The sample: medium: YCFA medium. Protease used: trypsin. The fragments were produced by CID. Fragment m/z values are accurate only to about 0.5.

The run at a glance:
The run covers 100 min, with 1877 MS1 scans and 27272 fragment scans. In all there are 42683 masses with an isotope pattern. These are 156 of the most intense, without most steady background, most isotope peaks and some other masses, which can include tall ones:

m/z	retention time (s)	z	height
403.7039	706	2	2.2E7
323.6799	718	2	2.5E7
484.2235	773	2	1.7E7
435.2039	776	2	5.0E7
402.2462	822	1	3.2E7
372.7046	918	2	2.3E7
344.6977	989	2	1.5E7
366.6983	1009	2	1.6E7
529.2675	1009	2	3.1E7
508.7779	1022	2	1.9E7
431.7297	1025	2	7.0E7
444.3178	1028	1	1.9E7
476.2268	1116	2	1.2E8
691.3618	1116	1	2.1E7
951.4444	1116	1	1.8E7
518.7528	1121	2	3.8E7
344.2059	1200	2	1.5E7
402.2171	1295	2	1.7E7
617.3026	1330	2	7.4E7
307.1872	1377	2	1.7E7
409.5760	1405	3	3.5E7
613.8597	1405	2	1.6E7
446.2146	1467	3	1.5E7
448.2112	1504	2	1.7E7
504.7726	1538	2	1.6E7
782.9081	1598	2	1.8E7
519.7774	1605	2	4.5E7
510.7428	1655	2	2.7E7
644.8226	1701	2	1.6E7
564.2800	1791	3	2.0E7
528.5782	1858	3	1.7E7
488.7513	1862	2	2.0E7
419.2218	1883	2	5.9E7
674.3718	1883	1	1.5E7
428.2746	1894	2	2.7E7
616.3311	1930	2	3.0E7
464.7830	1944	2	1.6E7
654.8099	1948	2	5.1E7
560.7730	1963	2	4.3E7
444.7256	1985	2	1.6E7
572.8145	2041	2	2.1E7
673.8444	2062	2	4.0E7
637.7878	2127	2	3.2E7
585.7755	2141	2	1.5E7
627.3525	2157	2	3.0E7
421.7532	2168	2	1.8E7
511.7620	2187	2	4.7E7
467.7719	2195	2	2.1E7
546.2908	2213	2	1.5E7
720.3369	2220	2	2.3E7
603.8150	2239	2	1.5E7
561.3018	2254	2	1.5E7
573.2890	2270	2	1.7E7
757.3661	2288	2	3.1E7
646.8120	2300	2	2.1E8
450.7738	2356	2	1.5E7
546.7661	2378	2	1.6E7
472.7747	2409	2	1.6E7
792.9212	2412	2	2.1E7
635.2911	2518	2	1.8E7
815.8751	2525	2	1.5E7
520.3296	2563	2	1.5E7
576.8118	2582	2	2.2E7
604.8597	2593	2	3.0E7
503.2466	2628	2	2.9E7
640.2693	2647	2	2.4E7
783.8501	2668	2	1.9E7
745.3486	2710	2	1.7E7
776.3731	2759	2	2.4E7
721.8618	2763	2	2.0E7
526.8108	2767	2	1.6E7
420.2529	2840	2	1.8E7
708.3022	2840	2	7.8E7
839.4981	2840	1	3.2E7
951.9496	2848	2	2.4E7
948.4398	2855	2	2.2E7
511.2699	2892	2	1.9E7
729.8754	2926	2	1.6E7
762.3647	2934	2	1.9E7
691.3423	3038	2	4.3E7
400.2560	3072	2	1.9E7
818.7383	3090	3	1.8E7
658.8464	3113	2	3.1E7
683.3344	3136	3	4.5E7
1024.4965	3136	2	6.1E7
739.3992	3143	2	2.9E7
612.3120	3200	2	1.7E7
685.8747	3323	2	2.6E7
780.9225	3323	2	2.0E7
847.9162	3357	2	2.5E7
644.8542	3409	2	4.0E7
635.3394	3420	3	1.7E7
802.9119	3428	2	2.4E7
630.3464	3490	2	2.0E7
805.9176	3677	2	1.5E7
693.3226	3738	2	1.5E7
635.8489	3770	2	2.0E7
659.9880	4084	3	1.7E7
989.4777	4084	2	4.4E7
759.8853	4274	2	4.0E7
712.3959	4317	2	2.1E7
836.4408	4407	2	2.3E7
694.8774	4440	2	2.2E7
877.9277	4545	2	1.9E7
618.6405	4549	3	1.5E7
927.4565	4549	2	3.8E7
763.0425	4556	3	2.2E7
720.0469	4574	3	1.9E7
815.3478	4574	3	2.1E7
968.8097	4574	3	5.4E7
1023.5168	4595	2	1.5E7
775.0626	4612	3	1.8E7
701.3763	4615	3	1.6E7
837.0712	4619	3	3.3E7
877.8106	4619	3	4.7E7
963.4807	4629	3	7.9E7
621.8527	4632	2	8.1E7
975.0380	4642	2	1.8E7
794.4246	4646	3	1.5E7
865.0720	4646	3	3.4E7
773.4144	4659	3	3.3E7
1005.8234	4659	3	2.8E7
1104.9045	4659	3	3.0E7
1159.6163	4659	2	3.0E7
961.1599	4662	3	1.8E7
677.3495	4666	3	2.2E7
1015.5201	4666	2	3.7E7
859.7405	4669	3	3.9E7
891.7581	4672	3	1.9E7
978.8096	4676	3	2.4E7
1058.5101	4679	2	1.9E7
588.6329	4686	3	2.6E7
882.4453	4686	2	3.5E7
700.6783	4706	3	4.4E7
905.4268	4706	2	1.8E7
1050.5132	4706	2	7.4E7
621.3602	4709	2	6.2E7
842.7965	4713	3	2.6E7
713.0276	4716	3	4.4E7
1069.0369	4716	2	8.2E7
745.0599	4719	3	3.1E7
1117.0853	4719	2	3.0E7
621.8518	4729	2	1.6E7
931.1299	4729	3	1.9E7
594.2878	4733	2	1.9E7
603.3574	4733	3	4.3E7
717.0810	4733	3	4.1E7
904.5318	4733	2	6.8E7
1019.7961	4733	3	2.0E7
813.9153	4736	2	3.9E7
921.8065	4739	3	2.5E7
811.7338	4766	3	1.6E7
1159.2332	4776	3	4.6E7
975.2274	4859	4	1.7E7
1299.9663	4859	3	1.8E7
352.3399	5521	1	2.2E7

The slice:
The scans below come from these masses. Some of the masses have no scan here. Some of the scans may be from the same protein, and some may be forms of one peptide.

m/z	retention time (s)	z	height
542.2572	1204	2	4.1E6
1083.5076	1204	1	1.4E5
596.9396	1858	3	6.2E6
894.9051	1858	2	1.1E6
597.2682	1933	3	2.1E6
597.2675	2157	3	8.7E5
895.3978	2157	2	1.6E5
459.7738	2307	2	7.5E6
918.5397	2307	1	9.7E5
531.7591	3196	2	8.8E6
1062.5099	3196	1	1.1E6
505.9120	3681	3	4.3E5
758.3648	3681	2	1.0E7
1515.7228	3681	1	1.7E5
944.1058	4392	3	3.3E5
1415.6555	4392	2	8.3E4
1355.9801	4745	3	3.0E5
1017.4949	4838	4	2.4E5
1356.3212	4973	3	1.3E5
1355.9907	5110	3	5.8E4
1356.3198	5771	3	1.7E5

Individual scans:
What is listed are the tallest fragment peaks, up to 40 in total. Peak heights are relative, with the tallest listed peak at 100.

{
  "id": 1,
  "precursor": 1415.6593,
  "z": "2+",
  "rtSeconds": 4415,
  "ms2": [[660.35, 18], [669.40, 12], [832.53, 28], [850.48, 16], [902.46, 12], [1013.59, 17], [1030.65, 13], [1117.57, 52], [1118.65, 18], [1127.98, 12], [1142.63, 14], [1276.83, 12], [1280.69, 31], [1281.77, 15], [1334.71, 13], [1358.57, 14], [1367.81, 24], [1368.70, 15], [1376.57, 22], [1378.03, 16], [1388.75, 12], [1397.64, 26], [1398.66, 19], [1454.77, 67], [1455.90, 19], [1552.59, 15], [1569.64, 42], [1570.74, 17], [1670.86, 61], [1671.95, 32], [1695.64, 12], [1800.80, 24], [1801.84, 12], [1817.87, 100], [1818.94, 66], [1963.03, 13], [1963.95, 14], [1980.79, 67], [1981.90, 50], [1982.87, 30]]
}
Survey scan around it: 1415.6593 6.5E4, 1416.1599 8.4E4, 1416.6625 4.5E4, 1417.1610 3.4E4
Proposed peptide: GSQEALTYYFTDSSYSQELQINTGK
Certainty: highly likely, 90%
Source protein: DUF3048 domain-containing protein (SAMN02745229_01244, A0A1M5X2G3, Butyrivibrio fibrisolvens)
Annotated peaks: y6 = 660.35, b7-H2O = 669.40, b8-H2O = 832.53, b8 = 850.48, y8 = 902.46, b9 or y9-NH3 = 1013.59, y9 = 1030.65, y10 = 1117.57, y10 isotope = 1118.65, b10-H2O = 1142.63, y11 = 1280.69, y11 isotope = 1281.77, y23-H2O 2+ = 1334.71, b12-H2O = 1358.57, y12 = 1367.81, y12 isotope = 1368.70, b12 = 1376.57, y13 = 1454.77, y13 isotope = 1455.90, y14 = 1569.64, y14 isotope = 1570.74, y15 = 1670.86, y15 isotope = 1671.95, b15-H2O = 1695.64, b16 = 1800.80, b16 isotope = 1801.84, y16 = 1817.87, y16 isotope = 1818.94, y17-H2O = 1963.03, y17-H2O isotope = 1963.95, y17 = 1980.79, y17 isotope = 1981.90

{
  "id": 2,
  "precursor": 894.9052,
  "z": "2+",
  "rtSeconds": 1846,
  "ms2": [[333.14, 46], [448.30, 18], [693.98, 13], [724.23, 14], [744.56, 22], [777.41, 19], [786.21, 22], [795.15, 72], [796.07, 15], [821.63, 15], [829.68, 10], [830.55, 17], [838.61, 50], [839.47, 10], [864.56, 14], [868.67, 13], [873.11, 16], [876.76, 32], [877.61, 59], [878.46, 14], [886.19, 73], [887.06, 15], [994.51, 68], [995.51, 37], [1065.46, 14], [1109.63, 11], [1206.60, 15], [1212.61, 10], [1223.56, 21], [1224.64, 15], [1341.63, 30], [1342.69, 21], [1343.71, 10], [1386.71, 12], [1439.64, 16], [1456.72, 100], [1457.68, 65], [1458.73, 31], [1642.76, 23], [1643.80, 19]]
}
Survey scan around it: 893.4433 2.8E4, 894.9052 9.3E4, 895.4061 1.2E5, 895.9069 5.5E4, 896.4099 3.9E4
Proposed peptide: ISTTYNDNRFEDGEK
Certainty: almost certain, 99%
Source protein: DUF3048 domain-containing protein (SAMN02745229_01244, A0A1M5X2G3, Butyrivibrio fibrisolvens)
Annotated peaks: y3 = 333.14, y4 = 448.30, y11 2+ = 693.98, y6 = 724.23, y12 2+ = 744.56, b7-H2O = 777.41, y13 2+ = 795.15, y14 2+ = 838.61, parent-H2O 2+ = 886.19, y8 = 994.51, y8 isotope = 995.51, b9 = 1065.46, y9 = 1109.63, y10-NH3 = 1206.60, b10 = 1212.61, y10 = 1223.56, y10 isotope = 1224.64, b11 = 1341.63, b11 isotope = 1342.69, y11 = 1386.71, b12-NH3 = 1439.64, b12 = 1456.72, b12 isotope = 1457.68, b14 = 1642.76, b14 isotope = 1643.80

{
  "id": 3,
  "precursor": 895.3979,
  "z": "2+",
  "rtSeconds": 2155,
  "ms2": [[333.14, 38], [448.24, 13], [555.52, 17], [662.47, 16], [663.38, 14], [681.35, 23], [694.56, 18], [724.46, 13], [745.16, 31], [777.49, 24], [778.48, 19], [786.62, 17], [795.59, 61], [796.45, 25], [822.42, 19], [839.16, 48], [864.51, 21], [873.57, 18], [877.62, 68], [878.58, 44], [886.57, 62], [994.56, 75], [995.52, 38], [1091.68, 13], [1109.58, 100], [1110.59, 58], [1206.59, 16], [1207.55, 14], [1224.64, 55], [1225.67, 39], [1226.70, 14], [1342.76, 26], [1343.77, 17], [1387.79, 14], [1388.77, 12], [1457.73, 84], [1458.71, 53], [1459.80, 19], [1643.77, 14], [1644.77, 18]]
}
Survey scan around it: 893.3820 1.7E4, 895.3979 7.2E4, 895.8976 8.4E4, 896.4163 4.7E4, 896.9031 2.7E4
Against scan 2, this peptide measures about 0.99 Da heavier. Shared peaks include scan 2's y3, y4, y6, y8, y9 and y13 2+.
Proposed peptide: ISTTYN(+0.98)DNRFEDGEK
Certainty: almost certain, 99%
Source protein: DUF3048 domain-containing protein (SAMN02745229_01244, A0A1M5X2G3, Butyrivibrio fibrisolvens)
Annotated peaks: y3 = 333.14, y4 = 448.24, y9 2+ = 555.52, b6 = 681.35, y11 2+ = 694.56, y6 = 724.46, y12 2+ = 745.16, y13-H2O 2+ = 786.62, y13 2+ = 795.59, b7 = 796.45, b14 2+ = 822.42, y14 2+ = 839.16, parent-H2O 2+ = 886.57, y8 = 994.56, y8 isotope = 995.52, y9 = 1109.58, y9 isotope = 1110.59, y10-H2O = 1206.59, y10 = 1224.64, y10 isotope = 1225.67, b11 = 1342.76, b11 isotope = 1343.77, y11 = 1387.79, y11 isotope = 1388.77, b12 = 1457.73, b12 isotope = 1458.71, b14 = 1643.77

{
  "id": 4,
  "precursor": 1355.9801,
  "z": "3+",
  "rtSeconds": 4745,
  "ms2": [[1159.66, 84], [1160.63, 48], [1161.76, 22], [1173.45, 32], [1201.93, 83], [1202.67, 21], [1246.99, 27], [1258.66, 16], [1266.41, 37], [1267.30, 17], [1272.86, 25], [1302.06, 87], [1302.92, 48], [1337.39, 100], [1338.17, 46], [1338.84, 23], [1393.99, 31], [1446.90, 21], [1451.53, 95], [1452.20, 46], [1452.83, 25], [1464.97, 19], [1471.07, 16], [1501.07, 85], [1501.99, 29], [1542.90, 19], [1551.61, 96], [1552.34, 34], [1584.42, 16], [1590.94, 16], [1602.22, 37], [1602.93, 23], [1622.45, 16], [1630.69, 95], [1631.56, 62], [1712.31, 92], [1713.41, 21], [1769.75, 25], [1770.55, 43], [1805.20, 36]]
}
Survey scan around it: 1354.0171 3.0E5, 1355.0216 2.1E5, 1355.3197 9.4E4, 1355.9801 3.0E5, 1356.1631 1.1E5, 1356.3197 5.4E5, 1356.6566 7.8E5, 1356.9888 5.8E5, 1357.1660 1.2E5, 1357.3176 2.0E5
Proposed peptide: FYFADYGTTVDLAAEGTEVTDVTEVVLPFSHNESTLK
Certainty: highly likely, 90%
Source protein: DUF3048 domain-containing protein (SAMN02745229_01244, A0A1M5X2G3, Butyrivibrio fibrisolvens)
Annotated peaks: y10 = 1159.66, y10 isotope = 1160.63, y21 2+ = 1173.45, y22 2+ = 1201.93, y23 2+ = 1266.41, y11 = 1272.86, y24 2+ = 1302.06, y25 2+ = 1337.39, y26 2+ = 1393.99, b13-H2O = 1446.90, y27 2+ = 1451.53, b13 = 1464.97, y13 = 1471.07, y28 2+ = 1501.07, y29 2+ = 1551.61, y30 2+ = 1602.22, y31 2+ = 1630.69, y32 2+ = 1712.31, y33 2+ = 1769.75, y34 2+ = 1805.20

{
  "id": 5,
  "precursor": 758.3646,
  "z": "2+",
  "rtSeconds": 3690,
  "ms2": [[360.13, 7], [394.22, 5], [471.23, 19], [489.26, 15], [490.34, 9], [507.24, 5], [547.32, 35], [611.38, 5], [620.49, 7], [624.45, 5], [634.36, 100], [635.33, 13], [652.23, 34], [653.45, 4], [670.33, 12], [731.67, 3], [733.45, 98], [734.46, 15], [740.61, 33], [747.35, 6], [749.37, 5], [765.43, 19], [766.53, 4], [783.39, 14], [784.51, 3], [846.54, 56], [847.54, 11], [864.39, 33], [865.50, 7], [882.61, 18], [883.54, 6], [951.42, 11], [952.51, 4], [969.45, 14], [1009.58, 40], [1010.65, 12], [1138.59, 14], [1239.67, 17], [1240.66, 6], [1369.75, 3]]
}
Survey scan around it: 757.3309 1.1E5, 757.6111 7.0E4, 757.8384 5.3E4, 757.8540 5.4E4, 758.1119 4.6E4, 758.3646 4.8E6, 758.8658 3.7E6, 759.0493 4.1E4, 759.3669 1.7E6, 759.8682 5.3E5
Proposed peptide: EFTEYIVSGDLDK
Certainty: almost certain, 99%
Source protein: DUF3048 domain-containing protein (SAMN02745229_01244, A0A1M5X2G3, Butyrivibrio fibrisolvens)
Annotated peaks: b3-H2O = 360.13, b4-H2O = 489.26, y4 = 490.34, b4 = 507.24, y5 = 547.32, y11-H2O 2+ = 611.38, y11 2+ = 620.49, y6 = 634.36, y6 isotope = 635.33, b5-H2O = 652.23, b5 = 670.33, y7 = 733.45, y7 isotope = 734.46, parent-H2O 2+ = 749.37, b6-H2O = 765.43, b6-H2O isotope = 766.53, b6 = 783.39, b6 isotope = 784.51, y8 = 846.54, y8 isotope = 847.54, b7-H2O = 864.39, b7-H2O isotope = 865.50, b7 = 882.61, b7 isotope = 883.54, b8-H2O = 951.42, b8 = 969.45, y9 = 1009.58, y9 isotope = 1010.65, y10 = 1138.59, y11 = 1239.67, y11 isotope = 1240.66

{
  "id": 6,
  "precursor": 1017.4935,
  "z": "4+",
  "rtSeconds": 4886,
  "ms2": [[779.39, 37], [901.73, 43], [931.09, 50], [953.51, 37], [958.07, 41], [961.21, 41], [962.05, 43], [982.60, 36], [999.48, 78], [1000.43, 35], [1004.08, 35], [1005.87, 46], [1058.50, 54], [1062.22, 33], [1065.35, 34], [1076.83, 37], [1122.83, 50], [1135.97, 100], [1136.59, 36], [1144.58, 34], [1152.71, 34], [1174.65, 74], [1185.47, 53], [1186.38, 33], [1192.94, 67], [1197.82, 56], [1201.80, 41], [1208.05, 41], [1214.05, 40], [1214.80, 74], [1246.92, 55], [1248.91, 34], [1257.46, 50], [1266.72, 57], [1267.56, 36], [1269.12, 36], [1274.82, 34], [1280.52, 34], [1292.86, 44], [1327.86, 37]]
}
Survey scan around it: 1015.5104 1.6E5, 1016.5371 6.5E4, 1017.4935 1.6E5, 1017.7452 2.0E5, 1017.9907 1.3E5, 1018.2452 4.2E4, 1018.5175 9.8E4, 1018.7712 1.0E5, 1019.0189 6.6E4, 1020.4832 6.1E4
Proposed peptide: FYFADYGTTVDLAAEGTEVTDVTEVVLPFSHNESTLK as its M+1 isotope
Certainty: about even, 45%
Close rivals: FYFADYGTTVDLAAEGTEVTDVTEVVLPFSHN(+0.98)ESTLK, less likely, 5%
Source protein: DUF3048 domain-containing protein (SAMN02745229_01244, A0A1M5X2G3, Butyrivibrio fibrisolvens), if the peptide is right
Annotated peaks, taking the likeliest candidate: b20 2+ = 1076.83, y20 2+ = 1122.83, y22 2+ = 1201.80, b11 = 1280.52

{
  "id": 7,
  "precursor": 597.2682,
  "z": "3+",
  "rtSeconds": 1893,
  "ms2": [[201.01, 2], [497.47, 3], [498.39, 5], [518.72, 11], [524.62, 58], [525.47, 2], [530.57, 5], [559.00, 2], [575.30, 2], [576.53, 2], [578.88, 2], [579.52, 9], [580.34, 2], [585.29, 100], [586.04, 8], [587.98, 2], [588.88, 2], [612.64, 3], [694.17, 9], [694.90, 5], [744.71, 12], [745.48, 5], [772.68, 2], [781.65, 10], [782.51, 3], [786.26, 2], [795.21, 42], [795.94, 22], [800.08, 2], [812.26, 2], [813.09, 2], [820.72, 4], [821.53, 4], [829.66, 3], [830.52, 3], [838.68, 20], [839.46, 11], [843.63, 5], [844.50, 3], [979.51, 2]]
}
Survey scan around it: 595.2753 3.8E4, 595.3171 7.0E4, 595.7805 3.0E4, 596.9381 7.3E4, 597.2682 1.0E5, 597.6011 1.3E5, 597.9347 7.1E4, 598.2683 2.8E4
Same neutral mass as scan 3, at another charge, but 4 min earlier. Recurring here: that scan's y11 2+, y12 2+, y13 2+ and y14 2+.
Proposed peptide: ISTTYN(+0.98)DNRFEDGEK
Certainty: about even, 60%
Source protein: DUF3048 domain-containing protein (SAMN02745229_01244, A0A1M5X2G3, Butyrivibrio fibrisolvens), if the peptide is right
Annotated peaks: b2 = 201.01, b9-H2O 2+ or y13-H2O 3+ = 524.62, y10 2+ = 612.64, y11 2+ = 694.17, y12 2+ = 744.71, y13 2+ = 795.21, y14 2+ = 838.68

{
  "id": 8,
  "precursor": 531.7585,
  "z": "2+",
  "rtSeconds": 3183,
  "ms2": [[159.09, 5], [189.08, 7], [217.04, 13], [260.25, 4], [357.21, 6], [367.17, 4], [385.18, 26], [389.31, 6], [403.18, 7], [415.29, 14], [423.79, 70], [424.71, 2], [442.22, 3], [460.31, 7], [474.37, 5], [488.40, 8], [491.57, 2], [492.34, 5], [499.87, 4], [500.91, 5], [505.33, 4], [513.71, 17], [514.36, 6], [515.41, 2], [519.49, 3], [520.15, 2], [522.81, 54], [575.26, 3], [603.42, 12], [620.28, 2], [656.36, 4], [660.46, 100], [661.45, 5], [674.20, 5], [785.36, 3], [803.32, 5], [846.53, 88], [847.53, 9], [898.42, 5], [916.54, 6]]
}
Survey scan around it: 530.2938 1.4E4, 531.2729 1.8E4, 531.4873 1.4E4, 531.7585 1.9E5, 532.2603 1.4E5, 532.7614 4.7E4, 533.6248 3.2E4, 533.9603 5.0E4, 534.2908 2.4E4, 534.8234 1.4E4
Proposed peptide: DTWGDVELK
Certainty: almost certain, 99%
Source protein: DUF3048 domain-containing protein (SAMN02745229_01244, A0A1M5X2G3, Butyrivibrio fibrisolvens)
Annotated peaks: imm(W) = 159.09, a2 = 189.08, b2 = 217.04, y2 = 260.25, b3-H2O = 385.18, y3 = 389.31, b3 = 403.18, y7 2+ = 423.79, b4-H2O = 442.22, b4 = 460.31, y8 2+ = 474.37, y4 = 488.40, parent-H2O 2+ = 522.81, b5 = 575.26, y5 = 603.42, b6-H2O = 656.36, y6 = 660.46, y6 isotope = 661.45, b7-H2O = 785.36, b7 = 803.32, y7 = 846.53, y7 isotope = 847.53, b8-H2O = 898.42, b8 = 916.54

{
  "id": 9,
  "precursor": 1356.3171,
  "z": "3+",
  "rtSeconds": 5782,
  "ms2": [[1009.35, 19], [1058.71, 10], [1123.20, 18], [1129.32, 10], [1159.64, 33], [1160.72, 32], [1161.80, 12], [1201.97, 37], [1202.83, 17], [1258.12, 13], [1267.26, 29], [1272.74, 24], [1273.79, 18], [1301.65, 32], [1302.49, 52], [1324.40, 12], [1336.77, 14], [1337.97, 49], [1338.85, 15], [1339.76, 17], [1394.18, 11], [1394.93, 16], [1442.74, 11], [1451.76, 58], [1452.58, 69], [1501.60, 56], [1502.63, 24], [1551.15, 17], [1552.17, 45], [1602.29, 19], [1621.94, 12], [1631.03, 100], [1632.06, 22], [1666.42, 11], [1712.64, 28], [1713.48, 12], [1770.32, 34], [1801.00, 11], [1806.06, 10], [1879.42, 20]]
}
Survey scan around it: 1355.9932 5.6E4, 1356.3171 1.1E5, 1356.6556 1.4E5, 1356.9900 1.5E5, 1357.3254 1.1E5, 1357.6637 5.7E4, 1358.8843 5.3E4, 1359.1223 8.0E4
Compared with scan 4, this peptide measures about 1.01 Da heavier. The peaks in common include scan 4's y22 2+, y24 2+, y26 2+, y27 2+, y30 2+, y31 2+ and y32 2+.
Proposed peptide: FYFADYGTTVDLAAEGTEVTDVTEVVLPFSHN(+0.98)ESTLK
Certainty: more likely than not, 65%
Source protein: DUF3048 domain-containing protein (SAMN02745229_01244, A0A1M5X2G3, Butyrivibrio fibrisolvens), if the peptide is right
Annotated peaks: y18 2+ = 1009.35, y19 2+ = 1058.71, y20 2+ = 1123.20, y22 2+ = 1201.97, y24 2+ = 1302.49, y25 2+ = 1337.97, y26 2+ = 1394.18, y27-H2O 2+ = 1442.74, y27 2+ = 1451.76, y28 2+ = 1501.60, y29 2+ = 1552.17, y30 2+ = 1602.29, y31-H2O 2+ = 1621.94, y31 2+ = 1631.03, y32 2+ = 1712.64, y33 2+ = 1770.32, y16 = 1801.00

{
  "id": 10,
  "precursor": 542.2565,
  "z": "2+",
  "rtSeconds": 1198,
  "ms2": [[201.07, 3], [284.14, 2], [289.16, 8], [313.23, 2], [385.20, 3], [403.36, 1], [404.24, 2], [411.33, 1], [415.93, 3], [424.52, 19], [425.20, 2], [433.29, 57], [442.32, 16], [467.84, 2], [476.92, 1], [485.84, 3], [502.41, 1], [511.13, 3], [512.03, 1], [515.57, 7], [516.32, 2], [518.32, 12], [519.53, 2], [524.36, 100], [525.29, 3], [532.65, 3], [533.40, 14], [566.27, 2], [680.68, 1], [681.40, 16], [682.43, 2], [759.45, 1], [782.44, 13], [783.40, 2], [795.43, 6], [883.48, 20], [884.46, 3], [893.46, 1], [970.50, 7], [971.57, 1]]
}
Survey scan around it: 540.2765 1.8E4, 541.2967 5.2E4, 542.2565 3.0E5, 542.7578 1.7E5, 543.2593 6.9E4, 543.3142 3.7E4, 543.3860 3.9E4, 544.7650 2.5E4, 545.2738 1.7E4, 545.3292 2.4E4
Against scan 2, this peptide measures about 705.30 Da lighter. Shifted by that mass, divided by the ion's charge: that scan's y8 to 289.16 (y2 here), y9 to 404.24 (y3 here), y10 to 518.32 (y4 here), y11 to 681.40 (y5 here), y13 2+ to 442.32 (y7 2+ here).
Proposed peptide: ISTTYNDNR
Certainty: almost certain, 99%
Source protein: DUF3048 domain-containing protein (SAMN02745229_01244, A0A1M5X2G3, Butyrivibrio fibrisolvens)
Annotated peaks: b2 = 201.07, b3-H2O = 284.14, y2 = 289.16, b4-H2O = 385.20, b4 = 403.36, y3 = 404.24, y7-H2O 2+ = 433.29, y7 2+ = 442.32, y8 2+ = 485.84, y4 = 518.32, parent-H2O 2+ = 533.40, b5 = 566.27, y5 = 681.40, y5 isotope = 682.43, y6 = 782.44, y6 isotope = 783.40, b7 = 795.43, y7 = 883.48, y7 isotope = 884.46, y8 = 970.50, y8 isotope = 971.57

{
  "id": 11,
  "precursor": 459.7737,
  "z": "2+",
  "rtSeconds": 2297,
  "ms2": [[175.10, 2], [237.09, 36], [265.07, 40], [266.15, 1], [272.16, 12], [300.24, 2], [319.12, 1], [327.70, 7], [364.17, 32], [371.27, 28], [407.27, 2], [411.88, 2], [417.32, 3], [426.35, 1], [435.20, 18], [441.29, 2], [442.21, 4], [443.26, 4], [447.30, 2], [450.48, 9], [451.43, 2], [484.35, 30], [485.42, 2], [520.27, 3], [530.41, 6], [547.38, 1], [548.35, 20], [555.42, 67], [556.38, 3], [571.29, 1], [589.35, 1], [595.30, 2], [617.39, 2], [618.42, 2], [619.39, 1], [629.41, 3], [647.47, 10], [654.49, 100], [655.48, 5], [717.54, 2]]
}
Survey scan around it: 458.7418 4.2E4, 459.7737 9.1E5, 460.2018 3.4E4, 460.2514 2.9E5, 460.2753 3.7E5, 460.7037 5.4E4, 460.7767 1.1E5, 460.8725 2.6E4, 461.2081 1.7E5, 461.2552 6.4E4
Proposed peptide: TYVALVPR
Certainty: almost certain, 99%
Source protein: DUF3048 domain-containing protein (SAMN02745229_01244, A0A1M5X2G3, Butyrivibrio fibrisolvens)
Annotated peaks: y1 = 175.10, a2 = 237.09, b2 = 265.07, y2 = 272.16, y6 2+ = 327.70, b3 = 364.17, y3 = 371.27, b4-H2O = 417.32, b4 = 435.20, parent-H2O 2+ = 450.48, y4 = 484.35, y4 isotope = 485.42, a5 = 520.27, b5-H2O = 530.41, b5 = 548.35, y5 = 555.42, y5 isotope = 556.38, b6-H2O = 629.41, b6 = 647.47, y6 = 654.49, y6 isotope = 655.48

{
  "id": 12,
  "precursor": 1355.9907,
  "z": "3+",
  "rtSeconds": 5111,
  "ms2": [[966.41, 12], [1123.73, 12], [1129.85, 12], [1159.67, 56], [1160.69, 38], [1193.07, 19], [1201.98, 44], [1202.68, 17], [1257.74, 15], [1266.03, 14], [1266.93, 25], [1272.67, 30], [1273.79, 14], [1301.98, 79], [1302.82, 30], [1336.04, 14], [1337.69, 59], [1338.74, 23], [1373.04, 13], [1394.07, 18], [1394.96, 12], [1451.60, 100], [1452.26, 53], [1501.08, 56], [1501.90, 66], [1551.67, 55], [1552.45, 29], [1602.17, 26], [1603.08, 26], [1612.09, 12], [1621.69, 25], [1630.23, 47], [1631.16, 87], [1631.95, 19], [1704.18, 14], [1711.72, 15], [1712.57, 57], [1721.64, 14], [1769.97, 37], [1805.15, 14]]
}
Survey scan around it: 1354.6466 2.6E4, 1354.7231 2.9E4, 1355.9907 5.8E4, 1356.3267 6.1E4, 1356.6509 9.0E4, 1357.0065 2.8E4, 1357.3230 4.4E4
The same precursor as scan 4, but 6 min later. Shared peaks include that scan's y24 2+, y26 2+, y27 2+, y28 2+, y29 2+, y30 2+, y31 2+ and y34 2+.
Proposed peptide: FYFADYGTTVDLAAEGTEVTDVTEVVLPFSHNESTLK
Certainty: highly likely, 90%
Source protein: DUF3048 domain-containing protein (SAMN02745229_01244, A0A1M5X2G3, Butyrivibrio fibrisolvens)
Annotated peaks: y10 = 1159.67, y10 isotope = 1160.69, y22 2+ = 1201.98, y23 2+ = 1266.03, y11 = 1272.67, y11 isotope = 1273.79, y24 2+ = 1301.98, y26 2+ = 1394.07, y27 2+ = 1451.60, y28 2+ = 1501.08, y29 2+ = 1551.67, y30 2+ = 1602.17, y31 2+ = 1630.23, y32 2+ = 1711.72, b16 = 1721.64, y34 2+ = 1805.15

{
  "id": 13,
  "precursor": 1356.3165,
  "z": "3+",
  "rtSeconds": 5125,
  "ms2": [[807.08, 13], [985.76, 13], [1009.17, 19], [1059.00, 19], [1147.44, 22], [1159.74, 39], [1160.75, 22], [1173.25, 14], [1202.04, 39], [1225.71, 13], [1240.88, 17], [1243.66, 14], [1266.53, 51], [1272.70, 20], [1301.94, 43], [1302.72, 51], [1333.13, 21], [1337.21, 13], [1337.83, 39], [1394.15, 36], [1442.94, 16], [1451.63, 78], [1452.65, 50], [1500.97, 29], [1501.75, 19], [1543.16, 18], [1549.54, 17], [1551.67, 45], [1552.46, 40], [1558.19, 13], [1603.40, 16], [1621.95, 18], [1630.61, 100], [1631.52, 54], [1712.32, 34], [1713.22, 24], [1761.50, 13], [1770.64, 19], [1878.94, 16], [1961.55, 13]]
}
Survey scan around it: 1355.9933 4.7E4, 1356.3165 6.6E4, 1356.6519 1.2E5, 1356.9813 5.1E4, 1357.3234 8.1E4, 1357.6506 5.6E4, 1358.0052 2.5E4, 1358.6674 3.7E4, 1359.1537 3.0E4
Proposed peptide: FYFADYGTTVDLAAEGTEVTDVTEVVLPFSHN(+0.98)ESTLK
Certainty: less likely, 30%
Source protein: DUF3048 domain-containing protein (SAMN02745229_01244, A0A1M5X2G3, Butyrivibrio fibrisolvens), if the peptide is right
Annotated peaks: y18 2+ = 1009.17, y19 2+ = 1059.00, b10-H2O = 1147.44, y22 2+ = 1202.04, y23 2+ = 1266.53, y24 2+ = 1301.94, y25 2+ = 1337.83, y26 2+ = 1394.15, y27-H2O 2+ = 1442.94, y27 2+ = 1451.63, y29-H2O 2+ or y29-NH3 2+ = 1543.16, y29 2+ = 1551.67, y31-H2O 2+ = 1621.95, y31 2+ = 1630.61, y32 2+ = 1712.32, y35 2+ = 1878.94

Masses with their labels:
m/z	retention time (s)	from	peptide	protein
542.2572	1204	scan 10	ISTTYNDNR	DUF3048 domain-containing protein (A0A1M5X2G3)
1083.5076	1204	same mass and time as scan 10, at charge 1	ISTTYNDNR	DUF3048 domain-containing protein (A0A1M5X2G3)
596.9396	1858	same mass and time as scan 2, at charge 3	ISTTYNDNRFEDGEK	DUF3048 domain-containing protein (A0A1M5X2G3)
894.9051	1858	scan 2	ISTTYNDNRFEDGEK	DUF3048 domain-containing protein (A0A1M5X2G3)
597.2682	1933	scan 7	ISTTYN(+0.98)DNRFEDGEK (uncertain)	DUF3048 domain-containing protein (A0A1M5X2G3), if the peptide is right
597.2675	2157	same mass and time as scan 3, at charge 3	ISTTYN(+0.98)DNRFEDGEK	DUF3048 domain-containing protein (A0A1M5X2G3)
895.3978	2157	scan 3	ISTTYN(+0.98)DNRFEDGEK	DUF3048 domain-containing protein (A0A1M5X2G3)
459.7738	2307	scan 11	TYVALVPR	DUF3048 domain-containing protein (A0A1M5X2G3)
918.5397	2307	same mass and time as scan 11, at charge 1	TYVALVPR	DUF3048 domain-containing protein (A0A1M5X2G3)
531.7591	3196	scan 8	DTWGDVELK	DUF3048 domain-containing protein (A0A1M5X2G3)
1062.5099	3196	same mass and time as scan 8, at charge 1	DTWGDVELK	DUF3048 domain-containing protein (A0A1M5X2G3)
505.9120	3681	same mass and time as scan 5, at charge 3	EFTEYIVSGDLDK	DUF3048 domain-containing protein (A0A1M5X2G3)
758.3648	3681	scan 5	EFTEYIVSGDLDK	DUF3048 domain-containing protein (A0A1M5X2G3)
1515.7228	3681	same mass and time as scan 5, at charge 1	EFTEYIVSGDLDK	DUF3048 domain-containing protein (A0A1M5X2G3)
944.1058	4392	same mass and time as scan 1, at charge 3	GSQEALTYYFTDSSYSQELQINTGK	DUF3048 domain-containing protein (A0A1M5X2G3)
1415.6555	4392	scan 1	GSQEALTYYFTDSSYSQELQINTGK	DUF3048 domain-containing protein (A0A1M5X2G3)
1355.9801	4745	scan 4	FYFADYGTTVDLAAEGTEVTDVTEVVLPFSHNESTLK	DUF3048 domain-containing protein (A0A1M5X2G3)
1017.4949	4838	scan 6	FYFADYGTTVDLAAEGTEVTDVTEVVLPFSHNESTLK as its M+1 isotope (only a guess)	DUF3048 domain-containing protein (A0A1M5X2G3), if the peptide is right
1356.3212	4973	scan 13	FYFADYGTTVDLAAEGTEVTDVTEVVLPFSHN(+0.98)ESTLK (only a guess)	DUF3048 domain-containing protein (A0A1M5X2G3), if the peptide is right
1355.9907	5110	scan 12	FYFADYGTTVDLAAEGTEVTDVTEVVLPFSHNESTLK	DUF3048 domain-containing protein (A0A1M5X2G3)
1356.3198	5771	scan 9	FYFADYGTTVDLAAEGTEVTDVTEVVLPFSHN(+0.98)ESTLK (uncertain)	DUF3048 domain-containing protein (A0A1M5X2G3), if the peptide is right

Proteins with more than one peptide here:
- Scans 1, 2, 3, 4, 5, 8, 10, 11 and 12: 7 peptides of DUF3048 domain-containing protein (SAMN02745229_01244, A0A1M5X2G3, Butyrivibrio fibrisolvens). These scans cover residues 200-212, 219-270 and 346-387 of its 387 residues. Scans 6, 7, 9 and 13 may belong here too.